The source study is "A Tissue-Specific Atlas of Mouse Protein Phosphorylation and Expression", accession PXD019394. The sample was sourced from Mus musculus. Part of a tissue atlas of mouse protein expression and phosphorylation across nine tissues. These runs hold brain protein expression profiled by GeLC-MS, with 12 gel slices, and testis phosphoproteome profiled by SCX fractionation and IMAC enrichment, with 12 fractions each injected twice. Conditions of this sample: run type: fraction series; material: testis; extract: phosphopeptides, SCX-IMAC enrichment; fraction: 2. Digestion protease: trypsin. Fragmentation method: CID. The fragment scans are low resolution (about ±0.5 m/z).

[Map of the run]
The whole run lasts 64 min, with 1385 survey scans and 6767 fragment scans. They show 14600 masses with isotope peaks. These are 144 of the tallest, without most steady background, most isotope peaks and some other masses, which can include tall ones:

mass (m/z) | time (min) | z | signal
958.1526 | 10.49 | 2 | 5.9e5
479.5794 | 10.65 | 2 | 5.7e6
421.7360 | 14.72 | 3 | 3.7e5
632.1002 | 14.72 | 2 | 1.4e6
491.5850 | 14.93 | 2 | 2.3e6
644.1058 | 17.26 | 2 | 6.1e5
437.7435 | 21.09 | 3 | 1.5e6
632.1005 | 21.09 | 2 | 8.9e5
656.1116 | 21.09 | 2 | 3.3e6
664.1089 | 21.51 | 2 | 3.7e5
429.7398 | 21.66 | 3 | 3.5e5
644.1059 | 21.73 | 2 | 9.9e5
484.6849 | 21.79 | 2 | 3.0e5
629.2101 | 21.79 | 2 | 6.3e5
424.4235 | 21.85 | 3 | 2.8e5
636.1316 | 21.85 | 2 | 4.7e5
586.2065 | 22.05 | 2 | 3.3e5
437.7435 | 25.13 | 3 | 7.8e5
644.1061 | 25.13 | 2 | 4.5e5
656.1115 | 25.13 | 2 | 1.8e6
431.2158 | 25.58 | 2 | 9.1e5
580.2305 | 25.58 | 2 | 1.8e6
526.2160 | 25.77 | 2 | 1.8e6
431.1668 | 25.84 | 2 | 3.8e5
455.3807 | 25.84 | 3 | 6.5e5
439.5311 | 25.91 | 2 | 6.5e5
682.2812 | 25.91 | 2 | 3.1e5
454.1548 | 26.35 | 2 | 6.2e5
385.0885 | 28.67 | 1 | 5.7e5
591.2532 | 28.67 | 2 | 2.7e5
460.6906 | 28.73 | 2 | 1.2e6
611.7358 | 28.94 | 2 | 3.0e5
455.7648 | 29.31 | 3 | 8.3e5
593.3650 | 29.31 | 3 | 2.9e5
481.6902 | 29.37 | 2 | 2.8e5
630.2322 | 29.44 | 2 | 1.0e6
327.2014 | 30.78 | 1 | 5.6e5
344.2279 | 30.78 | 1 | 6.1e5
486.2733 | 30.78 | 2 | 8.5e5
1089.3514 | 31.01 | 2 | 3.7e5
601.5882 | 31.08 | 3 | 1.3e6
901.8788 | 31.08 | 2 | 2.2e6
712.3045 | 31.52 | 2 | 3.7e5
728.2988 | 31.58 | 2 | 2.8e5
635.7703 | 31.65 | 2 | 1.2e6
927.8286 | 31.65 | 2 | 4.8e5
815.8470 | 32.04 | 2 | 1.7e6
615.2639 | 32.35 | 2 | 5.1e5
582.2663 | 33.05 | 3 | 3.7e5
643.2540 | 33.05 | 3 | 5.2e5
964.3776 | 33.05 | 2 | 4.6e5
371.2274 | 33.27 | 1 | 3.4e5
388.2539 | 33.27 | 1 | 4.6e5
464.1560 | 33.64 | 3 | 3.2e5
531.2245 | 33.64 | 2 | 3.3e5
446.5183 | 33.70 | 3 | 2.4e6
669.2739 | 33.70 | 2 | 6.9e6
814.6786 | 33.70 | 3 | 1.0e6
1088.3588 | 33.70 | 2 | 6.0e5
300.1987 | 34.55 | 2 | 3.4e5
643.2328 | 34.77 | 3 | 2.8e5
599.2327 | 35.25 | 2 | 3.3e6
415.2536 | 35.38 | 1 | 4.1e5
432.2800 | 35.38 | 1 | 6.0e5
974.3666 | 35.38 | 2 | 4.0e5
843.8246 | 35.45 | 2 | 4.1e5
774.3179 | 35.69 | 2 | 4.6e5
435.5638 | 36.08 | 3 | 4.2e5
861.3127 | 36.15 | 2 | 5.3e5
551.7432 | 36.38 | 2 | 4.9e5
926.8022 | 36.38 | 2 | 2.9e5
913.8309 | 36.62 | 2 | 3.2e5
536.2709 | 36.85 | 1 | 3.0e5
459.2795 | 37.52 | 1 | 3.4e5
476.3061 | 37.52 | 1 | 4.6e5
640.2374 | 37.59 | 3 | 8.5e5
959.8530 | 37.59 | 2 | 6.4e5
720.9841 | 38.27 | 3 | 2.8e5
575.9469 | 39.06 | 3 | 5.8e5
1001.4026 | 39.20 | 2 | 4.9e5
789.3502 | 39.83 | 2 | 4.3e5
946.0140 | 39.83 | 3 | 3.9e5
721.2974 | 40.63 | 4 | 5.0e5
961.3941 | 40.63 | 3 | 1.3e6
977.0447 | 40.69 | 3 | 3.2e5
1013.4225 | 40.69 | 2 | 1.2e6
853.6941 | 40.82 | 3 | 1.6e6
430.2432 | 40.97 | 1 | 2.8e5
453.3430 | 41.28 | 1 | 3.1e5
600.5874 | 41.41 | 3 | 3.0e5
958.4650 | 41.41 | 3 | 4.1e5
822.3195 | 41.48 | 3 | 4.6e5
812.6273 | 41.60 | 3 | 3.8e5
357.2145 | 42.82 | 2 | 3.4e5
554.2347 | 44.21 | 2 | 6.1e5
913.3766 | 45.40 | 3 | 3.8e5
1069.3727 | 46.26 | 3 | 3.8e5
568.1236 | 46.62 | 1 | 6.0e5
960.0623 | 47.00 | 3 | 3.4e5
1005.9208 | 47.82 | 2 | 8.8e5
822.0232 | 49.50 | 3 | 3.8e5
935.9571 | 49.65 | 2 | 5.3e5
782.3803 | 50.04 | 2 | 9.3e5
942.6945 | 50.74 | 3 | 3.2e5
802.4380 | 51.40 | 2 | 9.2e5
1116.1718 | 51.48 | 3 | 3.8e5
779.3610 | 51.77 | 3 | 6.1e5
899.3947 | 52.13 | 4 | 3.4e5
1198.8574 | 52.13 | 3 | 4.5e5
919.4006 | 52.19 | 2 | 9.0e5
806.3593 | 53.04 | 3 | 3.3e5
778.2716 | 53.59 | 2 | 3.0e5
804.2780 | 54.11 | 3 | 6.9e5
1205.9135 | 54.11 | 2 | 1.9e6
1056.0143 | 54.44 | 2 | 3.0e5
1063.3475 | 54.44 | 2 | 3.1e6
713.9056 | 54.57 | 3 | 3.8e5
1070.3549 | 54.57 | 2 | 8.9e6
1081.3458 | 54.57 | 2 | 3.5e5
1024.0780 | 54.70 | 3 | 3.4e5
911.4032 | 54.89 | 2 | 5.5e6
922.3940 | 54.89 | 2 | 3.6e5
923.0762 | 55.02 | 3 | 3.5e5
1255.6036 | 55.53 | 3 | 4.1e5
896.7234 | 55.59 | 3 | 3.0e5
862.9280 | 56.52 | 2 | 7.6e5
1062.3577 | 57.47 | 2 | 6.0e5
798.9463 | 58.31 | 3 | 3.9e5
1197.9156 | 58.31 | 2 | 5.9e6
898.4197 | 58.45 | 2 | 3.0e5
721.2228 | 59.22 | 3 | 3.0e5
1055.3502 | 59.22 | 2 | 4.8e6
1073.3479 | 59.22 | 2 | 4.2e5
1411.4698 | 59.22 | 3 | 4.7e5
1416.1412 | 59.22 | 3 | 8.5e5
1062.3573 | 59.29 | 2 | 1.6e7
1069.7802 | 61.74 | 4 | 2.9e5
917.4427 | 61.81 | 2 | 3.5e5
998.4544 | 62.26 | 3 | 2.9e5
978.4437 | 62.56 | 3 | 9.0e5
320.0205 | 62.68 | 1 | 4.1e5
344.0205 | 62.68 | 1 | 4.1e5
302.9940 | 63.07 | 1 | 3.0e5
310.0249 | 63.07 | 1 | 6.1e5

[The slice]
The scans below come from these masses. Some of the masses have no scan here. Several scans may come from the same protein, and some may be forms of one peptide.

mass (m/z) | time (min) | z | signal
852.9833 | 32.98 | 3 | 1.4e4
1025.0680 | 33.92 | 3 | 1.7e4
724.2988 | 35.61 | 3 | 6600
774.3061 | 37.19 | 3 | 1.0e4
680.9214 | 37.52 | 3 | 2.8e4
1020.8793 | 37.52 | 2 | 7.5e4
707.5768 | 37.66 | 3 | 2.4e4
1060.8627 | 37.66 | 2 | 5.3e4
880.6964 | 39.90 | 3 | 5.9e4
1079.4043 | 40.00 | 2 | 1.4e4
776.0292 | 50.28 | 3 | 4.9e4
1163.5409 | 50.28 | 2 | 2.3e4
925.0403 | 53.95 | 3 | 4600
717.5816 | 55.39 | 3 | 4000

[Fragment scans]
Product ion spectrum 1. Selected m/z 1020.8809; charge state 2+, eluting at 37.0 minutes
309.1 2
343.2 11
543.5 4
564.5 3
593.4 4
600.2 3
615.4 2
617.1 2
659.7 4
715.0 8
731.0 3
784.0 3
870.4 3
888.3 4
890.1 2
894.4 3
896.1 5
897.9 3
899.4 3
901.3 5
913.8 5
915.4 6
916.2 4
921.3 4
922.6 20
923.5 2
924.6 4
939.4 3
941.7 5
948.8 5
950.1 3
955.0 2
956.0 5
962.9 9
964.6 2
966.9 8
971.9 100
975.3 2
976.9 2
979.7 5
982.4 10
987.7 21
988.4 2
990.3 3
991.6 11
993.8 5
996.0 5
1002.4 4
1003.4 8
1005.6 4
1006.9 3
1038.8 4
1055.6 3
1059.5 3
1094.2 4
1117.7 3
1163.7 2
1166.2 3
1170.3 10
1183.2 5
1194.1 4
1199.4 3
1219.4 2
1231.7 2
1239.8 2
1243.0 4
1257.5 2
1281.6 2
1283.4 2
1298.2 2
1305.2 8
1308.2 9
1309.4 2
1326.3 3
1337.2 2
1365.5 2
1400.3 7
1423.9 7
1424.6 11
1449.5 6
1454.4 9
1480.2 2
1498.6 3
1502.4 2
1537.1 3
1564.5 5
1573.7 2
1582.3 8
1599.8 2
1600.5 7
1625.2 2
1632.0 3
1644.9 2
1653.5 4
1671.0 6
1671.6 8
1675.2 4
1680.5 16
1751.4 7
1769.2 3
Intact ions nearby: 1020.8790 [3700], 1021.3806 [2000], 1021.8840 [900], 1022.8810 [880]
Putative IDs: {"MNEEIS[+79.9663]SDSES[+79.9663]ESLAPR": "55%", "MNEEISS[+79.9663]DSES[+79.9663]ESLAPR": "30%", "other": "15%"}
Localization is not certain.
From: U3 small nucleolar RNA-interacting protein 2 (Rrp9, Q91WM3)
Identified fragments (top candidate): 343.2 [y3], 543.5 [y5], 600.2 [b5-NH3], 870.4 [y8-H3PO4], 888.3 [b8-H3PO4], 971.9 [precursor-H3PO4^2], 975.3 [b9-H3PO4], 1170.3 [y10], 1257.5 [y11], 1400.3 [b12-H3PO4], 1424.6 [y12], 1498.6 [b12], 1600.5 [b14-H3PO4], 1671.6 [b15-H3PO4], 1680.5 [b14-H2O]

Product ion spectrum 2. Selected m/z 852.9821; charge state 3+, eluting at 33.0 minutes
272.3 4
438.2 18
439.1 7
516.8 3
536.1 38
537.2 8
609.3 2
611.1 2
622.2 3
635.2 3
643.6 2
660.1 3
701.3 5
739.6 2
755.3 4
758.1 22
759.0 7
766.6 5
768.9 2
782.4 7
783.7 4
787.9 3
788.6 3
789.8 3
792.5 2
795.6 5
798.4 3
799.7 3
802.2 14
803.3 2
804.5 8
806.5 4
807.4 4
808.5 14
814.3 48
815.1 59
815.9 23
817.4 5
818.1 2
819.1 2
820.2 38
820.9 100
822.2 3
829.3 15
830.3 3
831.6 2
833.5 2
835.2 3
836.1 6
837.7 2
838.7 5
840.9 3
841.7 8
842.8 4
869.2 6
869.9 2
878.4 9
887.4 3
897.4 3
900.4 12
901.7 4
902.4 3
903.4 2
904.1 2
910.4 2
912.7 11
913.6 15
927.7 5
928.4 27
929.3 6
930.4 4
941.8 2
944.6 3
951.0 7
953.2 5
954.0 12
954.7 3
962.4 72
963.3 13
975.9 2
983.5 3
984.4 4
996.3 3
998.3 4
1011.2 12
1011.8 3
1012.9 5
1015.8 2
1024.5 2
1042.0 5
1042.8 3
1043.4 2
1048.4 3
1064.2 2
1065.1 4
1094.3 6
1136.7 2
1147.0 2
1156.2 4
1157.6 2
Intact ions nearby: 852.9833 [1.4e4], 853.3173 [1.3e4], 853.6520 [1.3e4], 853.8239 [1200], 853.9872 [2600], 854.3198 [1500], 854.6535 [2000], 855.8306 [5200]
Putative IDs: {"VGEC[+57.0215]SGPAAVNNSS[+79.9663]DTES[+79.9663]VPS[+79.9663]PR": "35%", "VGEC[+57.0215]SGPAAVNNS[+79.9663]SDTES[+79.9663]VPS[+79.9663]PR": "20%", "VGEC[+57.0215]SGPAAVNNS[+79.9663]S[+79.9663]DTESVPS[+79.9663]PR": "15%", "VGEC[+57.0215]SGPAAVNNSS[+79.9663]DT[+79.9663]ESVPS[+79.9663]PR": "15%", "other": "15%"}
Localization is not certain.
From: Nuclear receptor corepressor 2 (Ncor2, Q9WU42)
Identified fragments (top candidate): 438.2 [y4-H3PO4], 536.1 [y4], 635.2 [y5], 758.1 [y12^2], 802.2 [y6], 803.3 [y6 isotope], 815.1 [y13^2], 820.2 [precursor-H3PO4^3], 829.3 [b9], 830.3 [b9 isotope], 878.4 [b17^2], 900.4 [y15^2 or a10], 912.7 [b18-H3PO4^2], 928.4 [b10], 929.3 [b10 isotope], 984.4 [y17^2], 1011.2 [b19^2 or b20-H3PO4^2], 1012.9 [y18^2], 1094.3 [b21-H3PO4^2]

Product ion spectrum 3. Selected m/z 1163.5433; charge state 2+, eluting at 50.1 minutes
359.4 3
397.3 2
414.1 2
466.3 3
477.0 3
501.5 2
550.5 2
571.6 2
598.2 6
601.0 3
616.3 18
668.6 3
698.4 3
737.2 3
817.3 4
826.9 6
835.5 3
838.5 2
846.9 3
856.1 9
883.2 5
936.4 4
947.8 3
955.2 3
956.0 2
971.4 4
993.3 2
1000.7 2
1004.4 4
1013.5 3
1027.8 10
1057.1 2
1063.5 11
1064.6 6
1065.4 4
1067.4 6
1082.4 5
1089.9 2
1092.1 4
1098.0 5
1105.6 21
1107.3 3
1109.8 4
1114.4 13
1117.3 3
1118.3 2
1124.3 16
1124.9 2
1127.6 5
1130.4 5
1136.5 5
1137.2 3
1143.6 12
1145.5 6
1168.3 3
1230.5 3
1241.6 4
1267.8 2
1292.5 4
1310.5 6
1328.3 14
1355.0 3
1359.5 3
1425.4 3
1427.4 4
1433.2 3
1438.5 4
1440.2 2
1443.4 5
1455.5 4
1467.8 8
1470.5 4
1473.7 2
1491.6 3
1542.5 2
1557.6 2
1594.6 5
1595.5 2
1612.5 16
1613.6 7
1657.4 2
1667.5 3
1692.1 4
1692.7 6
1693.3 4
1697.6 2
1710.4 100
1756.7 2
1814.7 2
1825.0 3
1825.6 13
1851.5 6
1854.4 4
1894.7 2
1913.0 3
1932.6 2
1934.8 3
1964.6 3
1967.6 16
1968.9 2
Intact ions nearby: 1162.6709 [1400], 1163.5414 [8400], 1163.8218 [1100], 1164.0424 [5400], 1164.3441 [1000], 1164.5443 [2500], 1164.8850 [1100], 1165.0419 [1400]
Putative IDs: {"NSVLSDPGLDS[+79.9663]PQTS[+79.9663]PVILAR": "90%", "NSVLSDPGLDSPQT[+79.9663]S[+79.9663]PVILAR": "10%"}
Localization is not certain.
From: Rho guanine nucleotide exchange factor 11 (Arhgef11, Q68FM7)
Identified fragments (top candidate): 414.1 [b4], 598.2 [b6-H2O], 616.3 [b6], 737.2 [y7-H3PO4], 817.3 [y7-H2O], 838.5 [y8-H3PO4], 856.1 [y15^2], 883.2 [b9], 936.4 [y8], 1063.5 [y10-H3PO4], 1064.6 [y10-H3PO4 isotope], 1067.4 [b11-H3PO4], 1114.4 [precursor-H3PO4^2], 1143.6 [y10-H2O], 1230.5 [y11-H3PO4], 1292.5 [b13-H3PO4], 1310.5 [y11-H2O], 1328.3 [y11], 1425.4 [y12-H2O], 1443.4 [y12], 1491.6 [b14], 1612.5 [y15-H3PO4], 1657.4 [b16-H3PO4], 1692.7 [y15-H2O], 1710.4 [y15], 1756.7 [b17-H3PO4], 1814.7 [y17-H3PO4], 1825.6 [y16], 1854.4 [b17], 1894.7 [y17-H2O], 1967.6 [b18]

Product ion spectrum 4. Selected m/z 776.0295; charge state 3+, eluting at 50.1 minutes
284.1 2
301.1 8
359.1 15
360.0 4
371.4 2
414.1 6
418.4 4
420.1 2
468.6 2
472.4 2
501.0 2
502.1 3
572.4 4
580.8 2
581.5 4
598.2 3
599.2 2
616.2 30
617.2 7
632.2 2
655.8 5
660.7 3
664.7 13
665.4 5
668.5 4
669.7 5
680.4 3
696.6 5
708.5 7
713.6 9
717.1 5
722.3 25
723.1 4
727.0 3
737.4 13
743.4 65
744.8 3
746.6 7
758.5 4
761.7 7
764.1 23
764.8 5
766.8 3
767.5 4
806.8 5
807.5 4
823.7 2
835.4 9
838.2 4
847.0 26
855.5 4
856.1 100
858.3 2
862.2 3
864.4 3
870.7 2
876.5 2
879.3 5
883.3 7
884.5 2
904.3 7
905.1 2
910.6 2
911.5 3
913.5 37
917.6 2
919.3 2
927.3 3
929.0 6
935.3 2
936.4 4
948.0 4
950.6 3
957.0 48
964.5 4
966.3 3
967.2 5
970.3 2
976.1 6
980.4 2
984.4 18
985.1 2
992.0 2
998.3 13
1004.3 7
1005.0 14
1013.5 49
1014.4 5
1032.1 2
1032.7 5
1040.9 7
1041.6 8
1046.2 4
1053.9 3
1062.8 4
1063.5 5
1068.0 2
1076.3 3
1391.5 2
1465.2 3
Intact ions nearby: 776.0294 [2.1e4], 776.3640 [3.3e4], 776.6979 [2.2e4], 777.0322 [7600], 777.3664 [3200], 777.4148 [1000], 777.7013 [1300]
The same neutral mass as scan 3, at another charge and at about the same time. Shared peaks include that scan's b4, b6, b9, y8 and y15^2.
Putative IDs: {"NSVLSDPGLDS[+79.9663]PQTS[+79.9663]PVILAR": "99%"}
From: Rho guanine nucleotide exchange factor 11 (Arhgef11, Q68FM7)
Identified fragments: 284.1 [b3-NH3], 301.1 [b3], 359.1 [y3], 360.0 [y3 isotope], 414.1 [b4], 598.2 [b6-H2O], 616.2 [b6], 617.2 [b6 isotope], 664.7 [y11^2], 713.6 [y12-H2O^2 or y12-NH3^2], 722.3 [y12^2], 737.4 [y7-H3PO4 or b14-H2O^2], 743.4 [precursor-H3PO4^3], 835.4 [y7], 847.0 [y15-H2O^2], 856.1 [y15^2], 864.4 [y16-H3PO4^2], 883.3 [b9], 884.5 [b9 isotope], 913.5 [y16^2], 935.3 [b18-H3PO4^2], 936.4 [y8], 957.0 [y17^2], 980.4 [b10-H2O], 984.4 [b18^2], 998.3 [b10], 1013.5 [y18^2], 1040.9 [b19^2]

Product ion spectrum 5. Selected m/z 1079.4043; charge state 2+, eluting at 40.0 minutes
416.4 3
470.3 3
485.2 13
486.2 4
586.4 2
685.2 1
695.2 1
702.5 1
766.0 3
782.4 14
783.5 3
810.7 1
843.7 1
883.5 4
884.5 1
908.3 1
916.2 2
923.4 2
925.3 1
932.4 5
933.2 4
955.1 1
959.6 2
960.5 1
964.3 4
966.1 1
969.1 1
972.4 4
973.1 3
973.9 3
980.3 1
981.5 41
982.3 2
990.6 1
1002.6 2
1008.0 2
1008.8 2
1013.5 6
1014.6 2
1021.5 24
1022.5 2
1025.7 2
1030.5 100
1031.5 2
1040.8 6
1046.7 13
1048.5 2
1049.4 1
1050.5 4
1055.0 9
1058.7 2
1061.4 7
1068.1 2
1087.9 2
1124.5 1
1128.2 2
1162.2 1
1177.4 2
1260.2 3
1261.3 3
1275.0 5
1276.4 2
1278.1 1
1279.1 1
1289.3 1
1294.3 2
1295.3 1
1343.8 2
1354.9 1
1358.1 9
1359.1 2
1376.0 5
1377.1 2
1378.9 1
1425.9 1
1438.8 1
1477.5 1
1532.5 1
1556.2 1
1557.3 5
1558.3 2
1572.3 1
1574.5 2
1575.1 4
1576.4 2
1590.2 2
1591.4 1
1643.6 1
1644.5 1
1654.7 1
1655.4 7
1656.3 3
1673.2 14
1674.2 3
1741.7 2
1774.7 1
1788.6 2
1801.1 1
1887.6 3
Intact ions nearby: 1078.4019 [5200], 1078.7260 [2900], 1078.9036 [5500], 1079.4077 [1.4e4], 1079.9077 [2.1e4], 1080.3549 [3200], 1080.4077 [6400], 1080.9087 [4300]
Putative IDs: {"RDS[+79.9663]ES[+79.9663]ES[+79.9663]DETPTVPQLK": "85%", "other": "15%"}
From: H/ACA ribonucleoprotein complex subunit DKC1 (Dkc1, Q9ESX5)
Identified fragments: 485.2 [y4], 486.2 [y4 isotope], 766.0 [b6-H3PO4], 782.4 [y7], 783.5 [y7 isotope], 883.5 [y8], 884.5 [y8 isotope], 1030.5 [precursor-H3PO4^2], 1177.4 [b9-H3PO4], 1275.0 [b9], 1358.1 [b10-H2O], 1376.0 [b10], 1377.1 [b10 isotope], 1557.3 [b12-NH3], 1558.3 [b12-NH3 isotope], 1575.1 [b13-H3PO4], 1655.4 [b13-H2O], 1673.2 [b13], 1674.2 [b13 isotope], 1788.6 [y15-H3PO4]

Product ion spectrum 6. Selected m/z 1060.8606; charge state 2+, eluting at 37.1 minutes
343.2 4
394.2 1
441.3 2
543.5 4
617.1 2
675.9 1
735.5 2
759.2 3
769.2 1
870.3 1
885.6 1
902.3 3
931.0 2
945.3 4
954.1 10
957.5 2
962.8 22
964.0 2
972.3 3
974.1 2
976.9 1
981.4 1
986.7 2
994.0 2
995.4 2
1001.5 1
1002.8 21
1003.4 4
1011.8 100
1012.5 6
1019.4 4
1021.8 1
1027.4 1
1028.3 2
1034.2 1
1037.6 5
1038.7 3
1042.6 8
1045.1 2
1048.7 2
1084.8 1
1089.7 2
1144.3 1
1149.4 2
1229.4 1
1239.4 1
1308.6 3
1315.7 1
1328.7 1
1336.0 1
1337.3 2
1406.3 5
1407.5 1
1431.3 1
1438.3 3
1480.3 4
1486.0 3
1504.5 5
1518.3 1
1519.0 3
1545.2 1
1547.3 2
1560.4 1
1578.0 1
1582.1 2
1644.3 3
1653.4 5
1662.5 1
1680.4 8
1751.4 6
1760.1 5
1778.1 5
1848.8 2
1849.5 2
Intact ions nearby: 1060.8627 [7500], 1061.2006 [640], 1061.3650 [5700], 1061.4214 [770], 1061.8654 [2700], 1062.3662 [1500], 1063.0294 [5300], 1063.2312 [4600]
Putative IDs: {"MNEEIS[+79.9663]S[+79.9663]DS[+79.9663]ESESLAPR": "70%", "MNEEIS[+79.9663]S[+79.9663]DSES[+79.9663]ESLAPR": "15%", "MNEEIS[+79.9663]SDS[+79.9663]ES[+79.9663]ESLAPR": "10%"}
Localization is not certain.
From: U3 small nucleolar RNA-interacting protein 2 (Rrp9, Q91WM3)
Identified fragments (top candidate): 343.2 [y3], 543.5 [y5], 617.1 [b5], 759.2 [y7], 957.5 [y9-H3PO4], 995.4 [y16^2], 1011.8 [precursor-H3PO4^2], 1037.6 [y9-H2O], 1038.7 [y9-H2O isotope], 1337.3 [y11], 1406.3 [y12-H3PO4], 1407.5 [y12-H3PO4 isotope], 1480.3 [b12-H3PO4], 1504.5 [y12], 1680.4 [b14-H3PO4], 1751.4 [b15-H3PO4], 1848.8 [b16-H3PO4]

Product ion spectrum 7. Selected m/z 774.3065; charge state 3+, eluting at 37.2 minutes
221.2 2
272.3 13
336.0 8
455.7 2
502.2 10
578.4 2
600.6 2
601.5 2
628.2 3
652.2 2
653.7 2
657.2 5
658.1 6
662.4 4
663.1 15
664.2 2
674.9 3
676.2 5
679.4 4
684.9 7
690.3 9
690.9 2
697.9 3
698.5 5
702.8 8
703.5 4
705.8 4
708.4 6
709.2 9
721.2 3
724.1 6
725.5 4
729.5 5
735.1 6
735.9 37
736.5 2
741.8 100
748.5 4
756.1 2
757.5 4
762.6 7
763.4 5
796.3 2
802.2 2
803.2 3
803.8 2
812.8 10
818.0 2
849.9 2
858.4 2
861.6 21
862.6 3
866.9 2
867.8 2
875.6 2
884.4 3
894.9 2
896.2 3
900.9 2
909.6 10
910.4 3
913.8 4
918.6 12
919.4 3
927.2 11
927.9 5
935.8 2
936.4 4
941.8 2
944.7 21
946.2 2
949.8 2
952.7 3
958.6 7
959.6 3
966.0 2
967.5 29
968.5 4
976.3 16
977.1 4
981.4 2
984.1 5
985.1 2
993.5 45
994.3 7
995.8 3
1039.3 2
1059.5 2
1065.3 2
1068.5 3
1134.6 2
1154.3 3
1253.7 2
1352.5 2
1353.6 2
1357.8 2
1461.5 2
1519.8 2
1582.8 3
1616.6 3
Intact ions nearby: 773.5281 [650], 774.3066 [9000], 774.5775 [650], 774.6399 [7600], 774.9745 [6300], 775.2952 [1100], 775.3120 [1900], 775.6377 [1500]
Putative IDs: {"GPT[+79.9663]PS[+79.9663]PVNEQSSAFVHSS[+79.9663]PR": "80%", "GPT[+79.9663]PS[+79.9663]PVNEQSSAFVHS[+79.9663]SPR": "5%"}
Localization is not certain.
From: Junctional cadherin 5-associated protein (Jcad, Q5DTX6)
Identified fragments (top candidate): 272.3 [y2], 336.0 [b3], 502.2 [b5-H3PO4], 741.8 [precursor-H3PO4^3], 796.3 [b7], 812.8 [y14^2 or y15-H3PO4^2], 861.6 [y15^2], 896.2 [y16-H3PO4^2], 909.6 [y7], 944.7 [y17-H3PO4^2 or y16^2], 976.3 [b18-H3PO4^2], 993.5 [y17^2]

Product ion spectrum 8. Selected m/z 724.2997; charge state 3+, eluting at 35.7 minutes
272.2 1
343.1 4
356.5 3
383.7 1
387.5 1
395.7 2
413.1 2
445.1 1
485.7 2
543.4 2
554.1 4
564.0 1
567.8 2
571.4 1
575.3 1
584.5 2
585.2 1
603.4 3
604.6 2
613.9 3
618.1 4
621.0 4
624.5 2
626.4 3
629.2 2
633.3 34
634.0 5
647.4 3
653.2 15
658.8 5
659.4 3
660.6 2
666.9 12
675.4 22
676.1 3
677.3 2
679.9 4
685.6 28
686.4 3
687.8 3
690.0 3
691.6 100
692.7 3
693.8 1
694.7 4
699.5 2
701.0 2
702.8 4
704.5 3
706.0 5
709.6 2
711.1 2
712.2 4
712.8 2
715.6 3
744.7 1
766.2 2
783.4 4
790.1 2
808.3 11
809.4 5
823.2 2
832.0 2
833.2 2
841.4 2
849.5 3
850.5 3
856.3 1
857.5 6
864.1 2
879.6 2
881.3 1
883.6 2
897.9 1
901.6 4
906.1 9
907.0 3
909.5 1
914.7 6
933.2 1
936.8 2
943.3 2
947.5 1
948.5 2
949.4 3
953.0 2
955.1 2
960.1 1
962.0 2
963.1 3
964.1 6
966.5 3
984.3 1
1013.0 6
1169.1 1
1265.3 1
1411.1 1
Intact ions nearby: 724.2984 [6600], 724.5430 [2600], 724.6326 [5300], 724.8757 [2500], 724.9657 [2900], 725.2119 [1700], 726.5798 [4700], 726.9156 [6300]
Putative IDs: {"S[+79.9663]RSS[+79.9663]QSLPSDSS[+79.9663]PQLQVK": "25%", "S[+79.9663]RS[+79.9663]SQSLPSDSS[+79.9663]PQLQVK": "25%", "S[+79.9663]RSSQS[+79.9663]LPSDSS[+79.9663]PQLQVK": "20%", "SRS[+79.9663]S[+79.9663]QSLPSDSS[+79.9663]PQLQVK": "5%", "other": "25%"}
Localization is not certain.
From: Synaptojanin-1 (Synj1, D3Z656), if the peptide is right
Identified fragments (top candidate): 554.1 [b10-H3PO4^2], 633.3 [y11^2], 691.6 [precursor-H3PO4^3], 706.0 [b5], 712.2 [y6], 808.3 [b7-H3PO4], 809.4 [b7-H3PO4 isotope], 832.0 [y15-H3PO4^2], 906.1 [b7], 907.0 [b7 isotope], 1013.0 [b17^2]

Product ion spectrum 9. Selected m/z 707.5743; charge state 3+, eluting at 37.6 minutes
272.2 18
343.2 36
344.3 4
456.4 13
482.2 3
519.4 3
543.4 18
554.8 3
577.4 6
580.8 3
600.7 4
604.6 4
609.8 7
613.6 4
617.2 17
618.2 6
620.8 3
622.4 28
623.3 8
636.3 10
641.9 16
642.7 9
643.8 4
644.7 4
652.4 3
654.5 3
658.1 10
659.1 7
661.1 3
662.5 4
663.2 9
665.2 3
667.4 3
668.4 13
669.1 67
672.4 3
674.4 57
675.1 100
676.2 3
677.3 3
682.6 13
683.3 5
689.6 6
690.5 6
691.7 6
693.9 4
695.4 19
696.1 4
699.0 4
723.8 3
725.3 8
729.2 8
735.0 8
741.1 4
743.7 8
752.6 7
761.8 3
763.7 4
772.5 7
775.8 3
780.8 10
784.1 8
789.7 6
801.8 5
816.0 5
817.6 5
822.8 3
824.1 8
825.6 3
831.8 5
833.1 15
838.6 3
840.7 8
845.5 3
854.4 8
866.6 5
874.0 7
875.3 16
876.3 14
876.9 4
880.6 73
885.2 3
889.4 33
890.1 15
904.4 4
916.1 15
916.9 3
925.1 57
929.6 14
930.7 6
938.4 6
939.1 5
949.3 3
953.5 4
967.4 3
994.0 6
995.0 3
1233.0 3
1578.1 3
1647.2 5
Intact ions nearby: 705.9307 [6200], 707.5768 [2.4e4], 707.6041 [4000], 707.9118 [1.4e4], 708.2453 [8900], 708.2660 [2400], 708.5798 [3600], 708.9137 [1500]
Putative IDs: {"MNEEIS[+79.9663]SDS[+79.9663]ES[+79.9663]ESLAPR": "55%", "MNEEIS[+79.9663]S[+79.9663]DSES[+79.9663]ESLAPR": "25%", "MNEEISS[+79.9663]DS[+79.9663]ES[+79.9663]ESLAPR": "15%", "MNEEIS[+79.9663]S[+79.9663]DS[+79.9663]ESESLAPR": "5%"}
Localization is not certain.
From: U3 small nucleolar RNA-interacting protein 2 (Rrp9, Q91WM3)
Identified fragments (top candidate): 272.2 [y2], 343.2 [y3], 456.4 [y4], 519.4 [y9-H3PO4^2], 543.4 [y5], 641.9 [b10^2], 654.5 [y6-H2O], 669.1 [y11^2], 672.4 [y6], 675.1 [precursor-H3PO4^3], 725.3 [b11^2], 780.8 [b12-H2O^2], 789.7 [b12^2], 833.1 [b13^2], 840.7 [b14-H3PO4^2], 854.4 [b7-NH3], 874.0 [y14^2], 880.6 [b14-H2O^2], 890.1 [b14^2], 925.1 [b16-H3PO4^2 or b15^2], 929.6 [y15-H2O^2 or y15-NH3^2], 938.4 [y15^2]

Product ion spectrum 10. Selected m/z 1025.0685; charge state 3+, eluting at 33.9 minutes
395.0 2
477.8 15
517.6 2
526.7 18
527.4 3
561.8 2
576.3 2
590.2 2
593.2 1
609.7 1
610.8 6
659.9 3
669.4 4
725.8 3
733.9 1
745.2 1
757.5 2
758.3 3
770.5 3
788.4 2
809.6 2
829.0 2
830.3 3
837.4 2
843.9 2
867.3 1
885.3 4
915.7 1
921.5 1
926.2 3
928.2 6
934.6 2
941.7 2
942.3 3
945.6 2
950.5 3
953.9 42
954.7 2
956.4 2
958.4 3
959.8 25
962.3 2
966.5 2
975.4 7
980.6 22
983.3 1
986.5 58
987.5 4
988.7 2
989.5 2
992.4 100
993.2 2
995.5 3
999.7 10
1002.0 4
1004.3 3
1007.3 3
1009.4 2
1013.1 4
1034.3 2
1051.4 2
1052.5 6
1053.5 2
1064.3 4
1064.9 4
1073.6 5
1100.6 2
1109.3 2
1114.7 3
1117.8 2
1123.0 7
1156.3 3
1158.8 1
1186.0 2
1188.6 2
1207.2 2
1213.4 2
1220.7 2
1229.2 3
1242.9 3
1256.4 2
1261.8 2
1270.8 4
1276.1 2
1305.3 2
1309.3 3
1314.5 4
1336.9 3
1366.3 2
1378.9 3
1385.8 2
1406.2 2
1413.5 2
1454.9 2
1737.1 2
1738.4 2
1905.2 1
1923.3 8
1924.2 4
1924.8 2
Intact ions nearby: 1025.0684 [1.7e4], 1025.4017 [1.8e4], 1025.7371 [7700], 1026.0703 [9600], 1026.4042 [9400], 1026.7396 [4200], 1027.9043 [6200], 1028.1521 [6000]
Putative IDs: {"VGEC[+57.0215]SGPAAVNNSS[+79.9663]DTES[+79.9663]VPS[+79.9663]PRSEATK": "60%", "VGEC[+57.0215]SGPAAVNNS[+79.9663]SDTES[+79.9663]VPS[+79.9663]PRSEATK": "15%", "VGEC[+57.0215]SGPAAVNNSS[+79.9663]DTES[+79.9663]VPSPRS[+79.9663]EATK": "5%", "other": "20%"}
Localization is not certain.
From: Nuclear receptor corepressor 2 (Ncor2, Q9WU42)
Identified fragments (top candidate): 477.8 [y9-H3PO4^2], 526.7 [y9^2], 576.3 [y10^2], 590.2 [b6], 659.9 [y11^2], 669.4 [b7-H2O], 725.8 [y13-H3PO4^2], 758.3 [b8], 770.5 [y7-H2O], 928.2 [b10], 959.8 [y16^2], 986.5 [y27-H2O^3 or y27-NH3^3], 992.4 [precursor-H3PO4^3], 1052.5 [y9], 1073.6 [y18^2], 1123.0 [y19^2], 1314.5 [y24^2]

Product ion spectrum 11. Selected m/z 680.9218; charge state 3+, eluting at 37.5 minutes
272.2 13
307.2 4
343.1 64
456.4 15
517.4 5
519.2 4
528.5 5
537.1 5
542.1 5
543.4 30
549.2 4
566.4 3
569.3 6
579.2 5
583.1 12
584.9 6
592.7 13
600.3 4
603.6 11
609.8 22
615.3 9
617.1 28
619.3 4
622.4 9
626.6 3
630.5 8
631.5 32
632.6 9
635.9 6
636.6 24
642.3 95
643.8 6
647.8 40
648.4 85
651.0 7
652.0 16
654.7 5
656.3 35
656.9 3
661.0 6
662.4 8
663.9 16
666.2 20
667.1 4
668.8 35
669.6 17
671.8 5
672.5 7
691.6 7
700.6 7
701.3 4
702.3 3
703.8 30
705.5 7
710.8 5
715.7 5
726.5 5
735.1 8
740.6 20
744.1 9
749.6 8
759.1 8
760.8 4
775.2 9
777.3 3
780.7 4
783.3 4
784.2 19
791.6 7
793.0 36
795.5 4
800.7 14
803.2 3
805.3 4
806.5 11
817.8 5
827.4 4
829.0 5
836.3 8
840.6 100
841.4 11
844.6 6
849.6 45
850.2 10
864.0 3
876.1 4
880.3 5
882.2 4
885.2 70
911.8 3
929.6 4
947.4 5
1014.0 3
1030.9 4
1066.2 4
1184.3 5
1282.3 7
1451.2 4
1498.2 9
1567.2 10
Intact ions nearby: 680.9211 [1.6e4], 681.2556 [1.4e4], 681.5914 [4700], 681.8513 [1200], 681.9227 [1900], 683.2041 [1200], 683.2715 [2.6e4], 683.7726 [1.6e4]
Putative IDs: {"MNEEIS[+79.9663]SDS[+79.9663]ESESLAPR": "40%", "MNEEIS[+79.9663]S[+79.9663]DSESESLAPR": "40%", "MNEEISS[+79.9663]DS[+79.9663]ESESLAPR": "10%", "MNEEIS[+79.9663]SDSES[+79.9663]ESLAPR": "5%"}
Localization is not certain.
From: U3 small nucleolar RNA-interacting protein 2 (Rrp9, Q91WM3)
Identified fragments (top candidate): 272.2 [y2], 343.1 [y3], 456.4 [y4], 543.4 [y5], 592.7 [b10-H3PO4^2], 600.3 [b5-NH3], 617.1 [b5], 636.6 [b11-H3PO4^2], 648.4 [precursor-H3PO4^3], 663.9 [y12-H3PO4^2], 672.5 [y6], 703.8 [y12-H2O^2], 740.6 [b12-H2O^2], 744.1 [b13-H3PO4^2], 749.6 [b12^2], 784.2 [b6], 793.0 [b13^2], 800.7 [b14-H3PO4^2], 836.3 [b15-H3PO4^2], 840.6 [b14-H2O^2], 850.2 [b14^2], 885.2 [b15^2], 1184.3 [b10-H3PO4], 1282.3 [b10], 1498.2 [b12]

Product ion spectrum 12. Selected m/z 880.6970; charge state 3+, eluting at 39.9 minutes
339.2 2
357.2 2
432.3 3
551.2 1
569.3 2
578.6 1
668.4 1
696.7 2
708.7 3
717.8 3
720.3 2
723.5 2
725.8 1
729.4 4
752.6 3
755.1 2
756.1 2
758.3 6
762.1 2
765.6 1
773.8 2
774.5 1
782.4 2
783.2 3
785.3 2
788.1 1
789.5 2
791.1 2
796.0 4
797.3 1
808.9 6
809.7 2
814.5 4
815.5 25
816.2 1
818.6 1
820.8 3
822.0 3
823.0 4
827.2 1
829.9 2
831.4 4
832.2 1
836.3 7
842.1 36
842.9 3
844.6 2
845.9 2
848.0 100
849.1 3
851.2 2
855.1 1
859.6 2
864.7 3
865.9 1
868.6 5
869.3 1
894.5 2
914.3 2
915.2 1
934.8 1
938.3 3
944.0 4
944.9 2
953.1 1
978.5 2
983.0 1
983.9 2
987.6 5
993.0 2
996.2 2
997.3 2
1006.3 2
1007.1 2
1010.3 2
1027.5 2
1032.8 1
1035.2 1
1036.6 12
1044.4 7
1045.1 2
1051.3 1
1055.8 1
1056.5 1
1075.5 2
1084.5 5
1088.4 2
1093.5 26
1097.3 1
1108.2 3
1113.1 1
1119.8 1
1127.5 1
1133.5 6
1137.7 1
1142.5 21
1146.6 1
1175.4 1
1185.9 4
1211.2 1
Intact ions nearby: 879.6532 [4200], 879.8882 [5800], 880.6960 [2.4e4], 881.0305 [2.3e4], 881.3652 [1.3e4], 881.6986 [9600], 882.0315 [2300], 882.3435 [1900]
Putative IDs: {"VGLSPDSPAGDRNS[+79.9663]VGS[+79.9663]EGS[+79.9663]VGSIR": "50%", "VGLSPDS[+79.9663]PAGDRNSVGS[+79.9663]EGS[+79.9663]VGSIR": "30%", "VGLSPDS[+79.9663]PAGDRNS[+79.9663]VGSEGS[+79.9663]VGSIR": "5%"}
Localization is not certain.
From: Caskin-2 (Caskin2, Q8VHK1)
Identified fragments (top candidate): 432.3 [y4], 569.3 [b6], 773.8 [y14-H3PO4^2], 815.5 [y24-H3PO4^3], 829.9 [b17-H3PO4^2], 831.4 [y15-H3PO4^2], 842.1 [y24-H2O^3 or y24-NH3^3], 848.0 [precursor-H3PO4^3], 894.5 [b18-H3PO4^2], 987.6 [y19-H3PO4^2], 993.0 [y18^2], 1006.3 [b20-H3PO4^2], 1010.3 [y10-H3PO4], 1036.6 [y19^2], 1045.1 [y20-H3PO4^2], 1084.5 [b22-H3PO4^2], 1093.5 [y21-H3PO4^2], 1142.5 [y21^2], 1185.9 [y22^2]

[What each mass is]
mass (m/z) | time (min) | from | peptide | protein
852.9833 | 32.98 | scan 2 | VGEC[+57.0215]SGPAAVNNSS[+79.9663]DTES[+79.9663]VPS[+79.9663]PR (site uncertain) | Ncor2
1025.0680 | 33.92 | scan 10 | VGEC[+57.0215]SGPAAVNNSS[+79.9663]DTES[+79.9663]VPS[+79.9663]PRSEATK (site uncertain) | Ncor2
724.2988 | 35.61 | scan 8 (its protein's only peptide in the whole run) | S[+79.9663]RSS[+79.9663]QSLPSDSS[+79.9663]PQLQVK (only a guess) | Synj1, if the peptide is right (rests on one peptide)
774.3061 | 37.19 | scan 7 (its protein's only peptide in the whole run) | GPT[+79.9663]PS[+79.9663]PVNEQSSAFVHSS[+79.9663]PR (site uncertain) | Jcad (rests on one peptide)
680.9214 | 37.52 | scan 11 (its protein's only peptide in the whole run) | MNEEIS[+79.9663]SDS[+79.9663]ESESLAPR (site uncertain) | Rrp9 (rests on one peptide)
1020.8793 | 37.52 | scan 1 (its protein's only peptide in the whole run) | MNEEIS[+79.9663]SDSES[+79.9663]ESLAPR (site uncertain) | Rrp9 (rests on one peptide)
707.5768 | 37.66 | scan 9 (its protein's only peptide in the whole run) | MNEEIS[+79.9663]SDS[+79.9663]ES[+79.9663]ESLAPR (site uncertain) | Rrp9 (rests on one peptide)
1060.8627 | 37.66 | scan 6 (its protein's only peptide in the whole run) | MNEEIS[+79.9663]S[+79.9663]DS[+79.9663]ESESLAPR (site uncertain) | Rrp9 (rests on one peptide)
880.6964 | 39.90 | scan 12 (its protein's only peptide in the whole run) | VGLSPDSPAGDRNS[+79.9663]VGS[+79.9663]EGS[+79.9663]VGSIR (site uncertain) | Caskin2 (rests on one peptide)
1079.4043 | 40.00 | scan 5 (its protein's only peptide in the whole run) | RDS[+79.9663]ES[+79.9663]ES[+79.9663]DETPTVPQLK | Dkc1 (rests on one peptide)
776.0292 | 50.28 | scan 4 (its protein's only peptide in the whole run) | NSVLSDPGLDS[+79.9663]PQTS[+79.9663]PVILAR | Arhgef11 (rests on one peptide)
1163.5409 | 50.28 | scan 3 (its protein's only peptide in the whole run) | NSVLSDPGLDS[+79.9663]PQTS[+79.9663]PVILAR (site uncertain) | Arhgef11 (rests on one peptide)
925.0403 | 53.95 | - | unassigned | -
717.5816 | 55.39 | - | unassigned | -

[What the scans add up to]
- Scans 2 and 10: 2 peptides of Nuclear receptor corepressor 2 (Ncor2, Q9WU42). These scans cover residues 730-757 of its 2472 residues.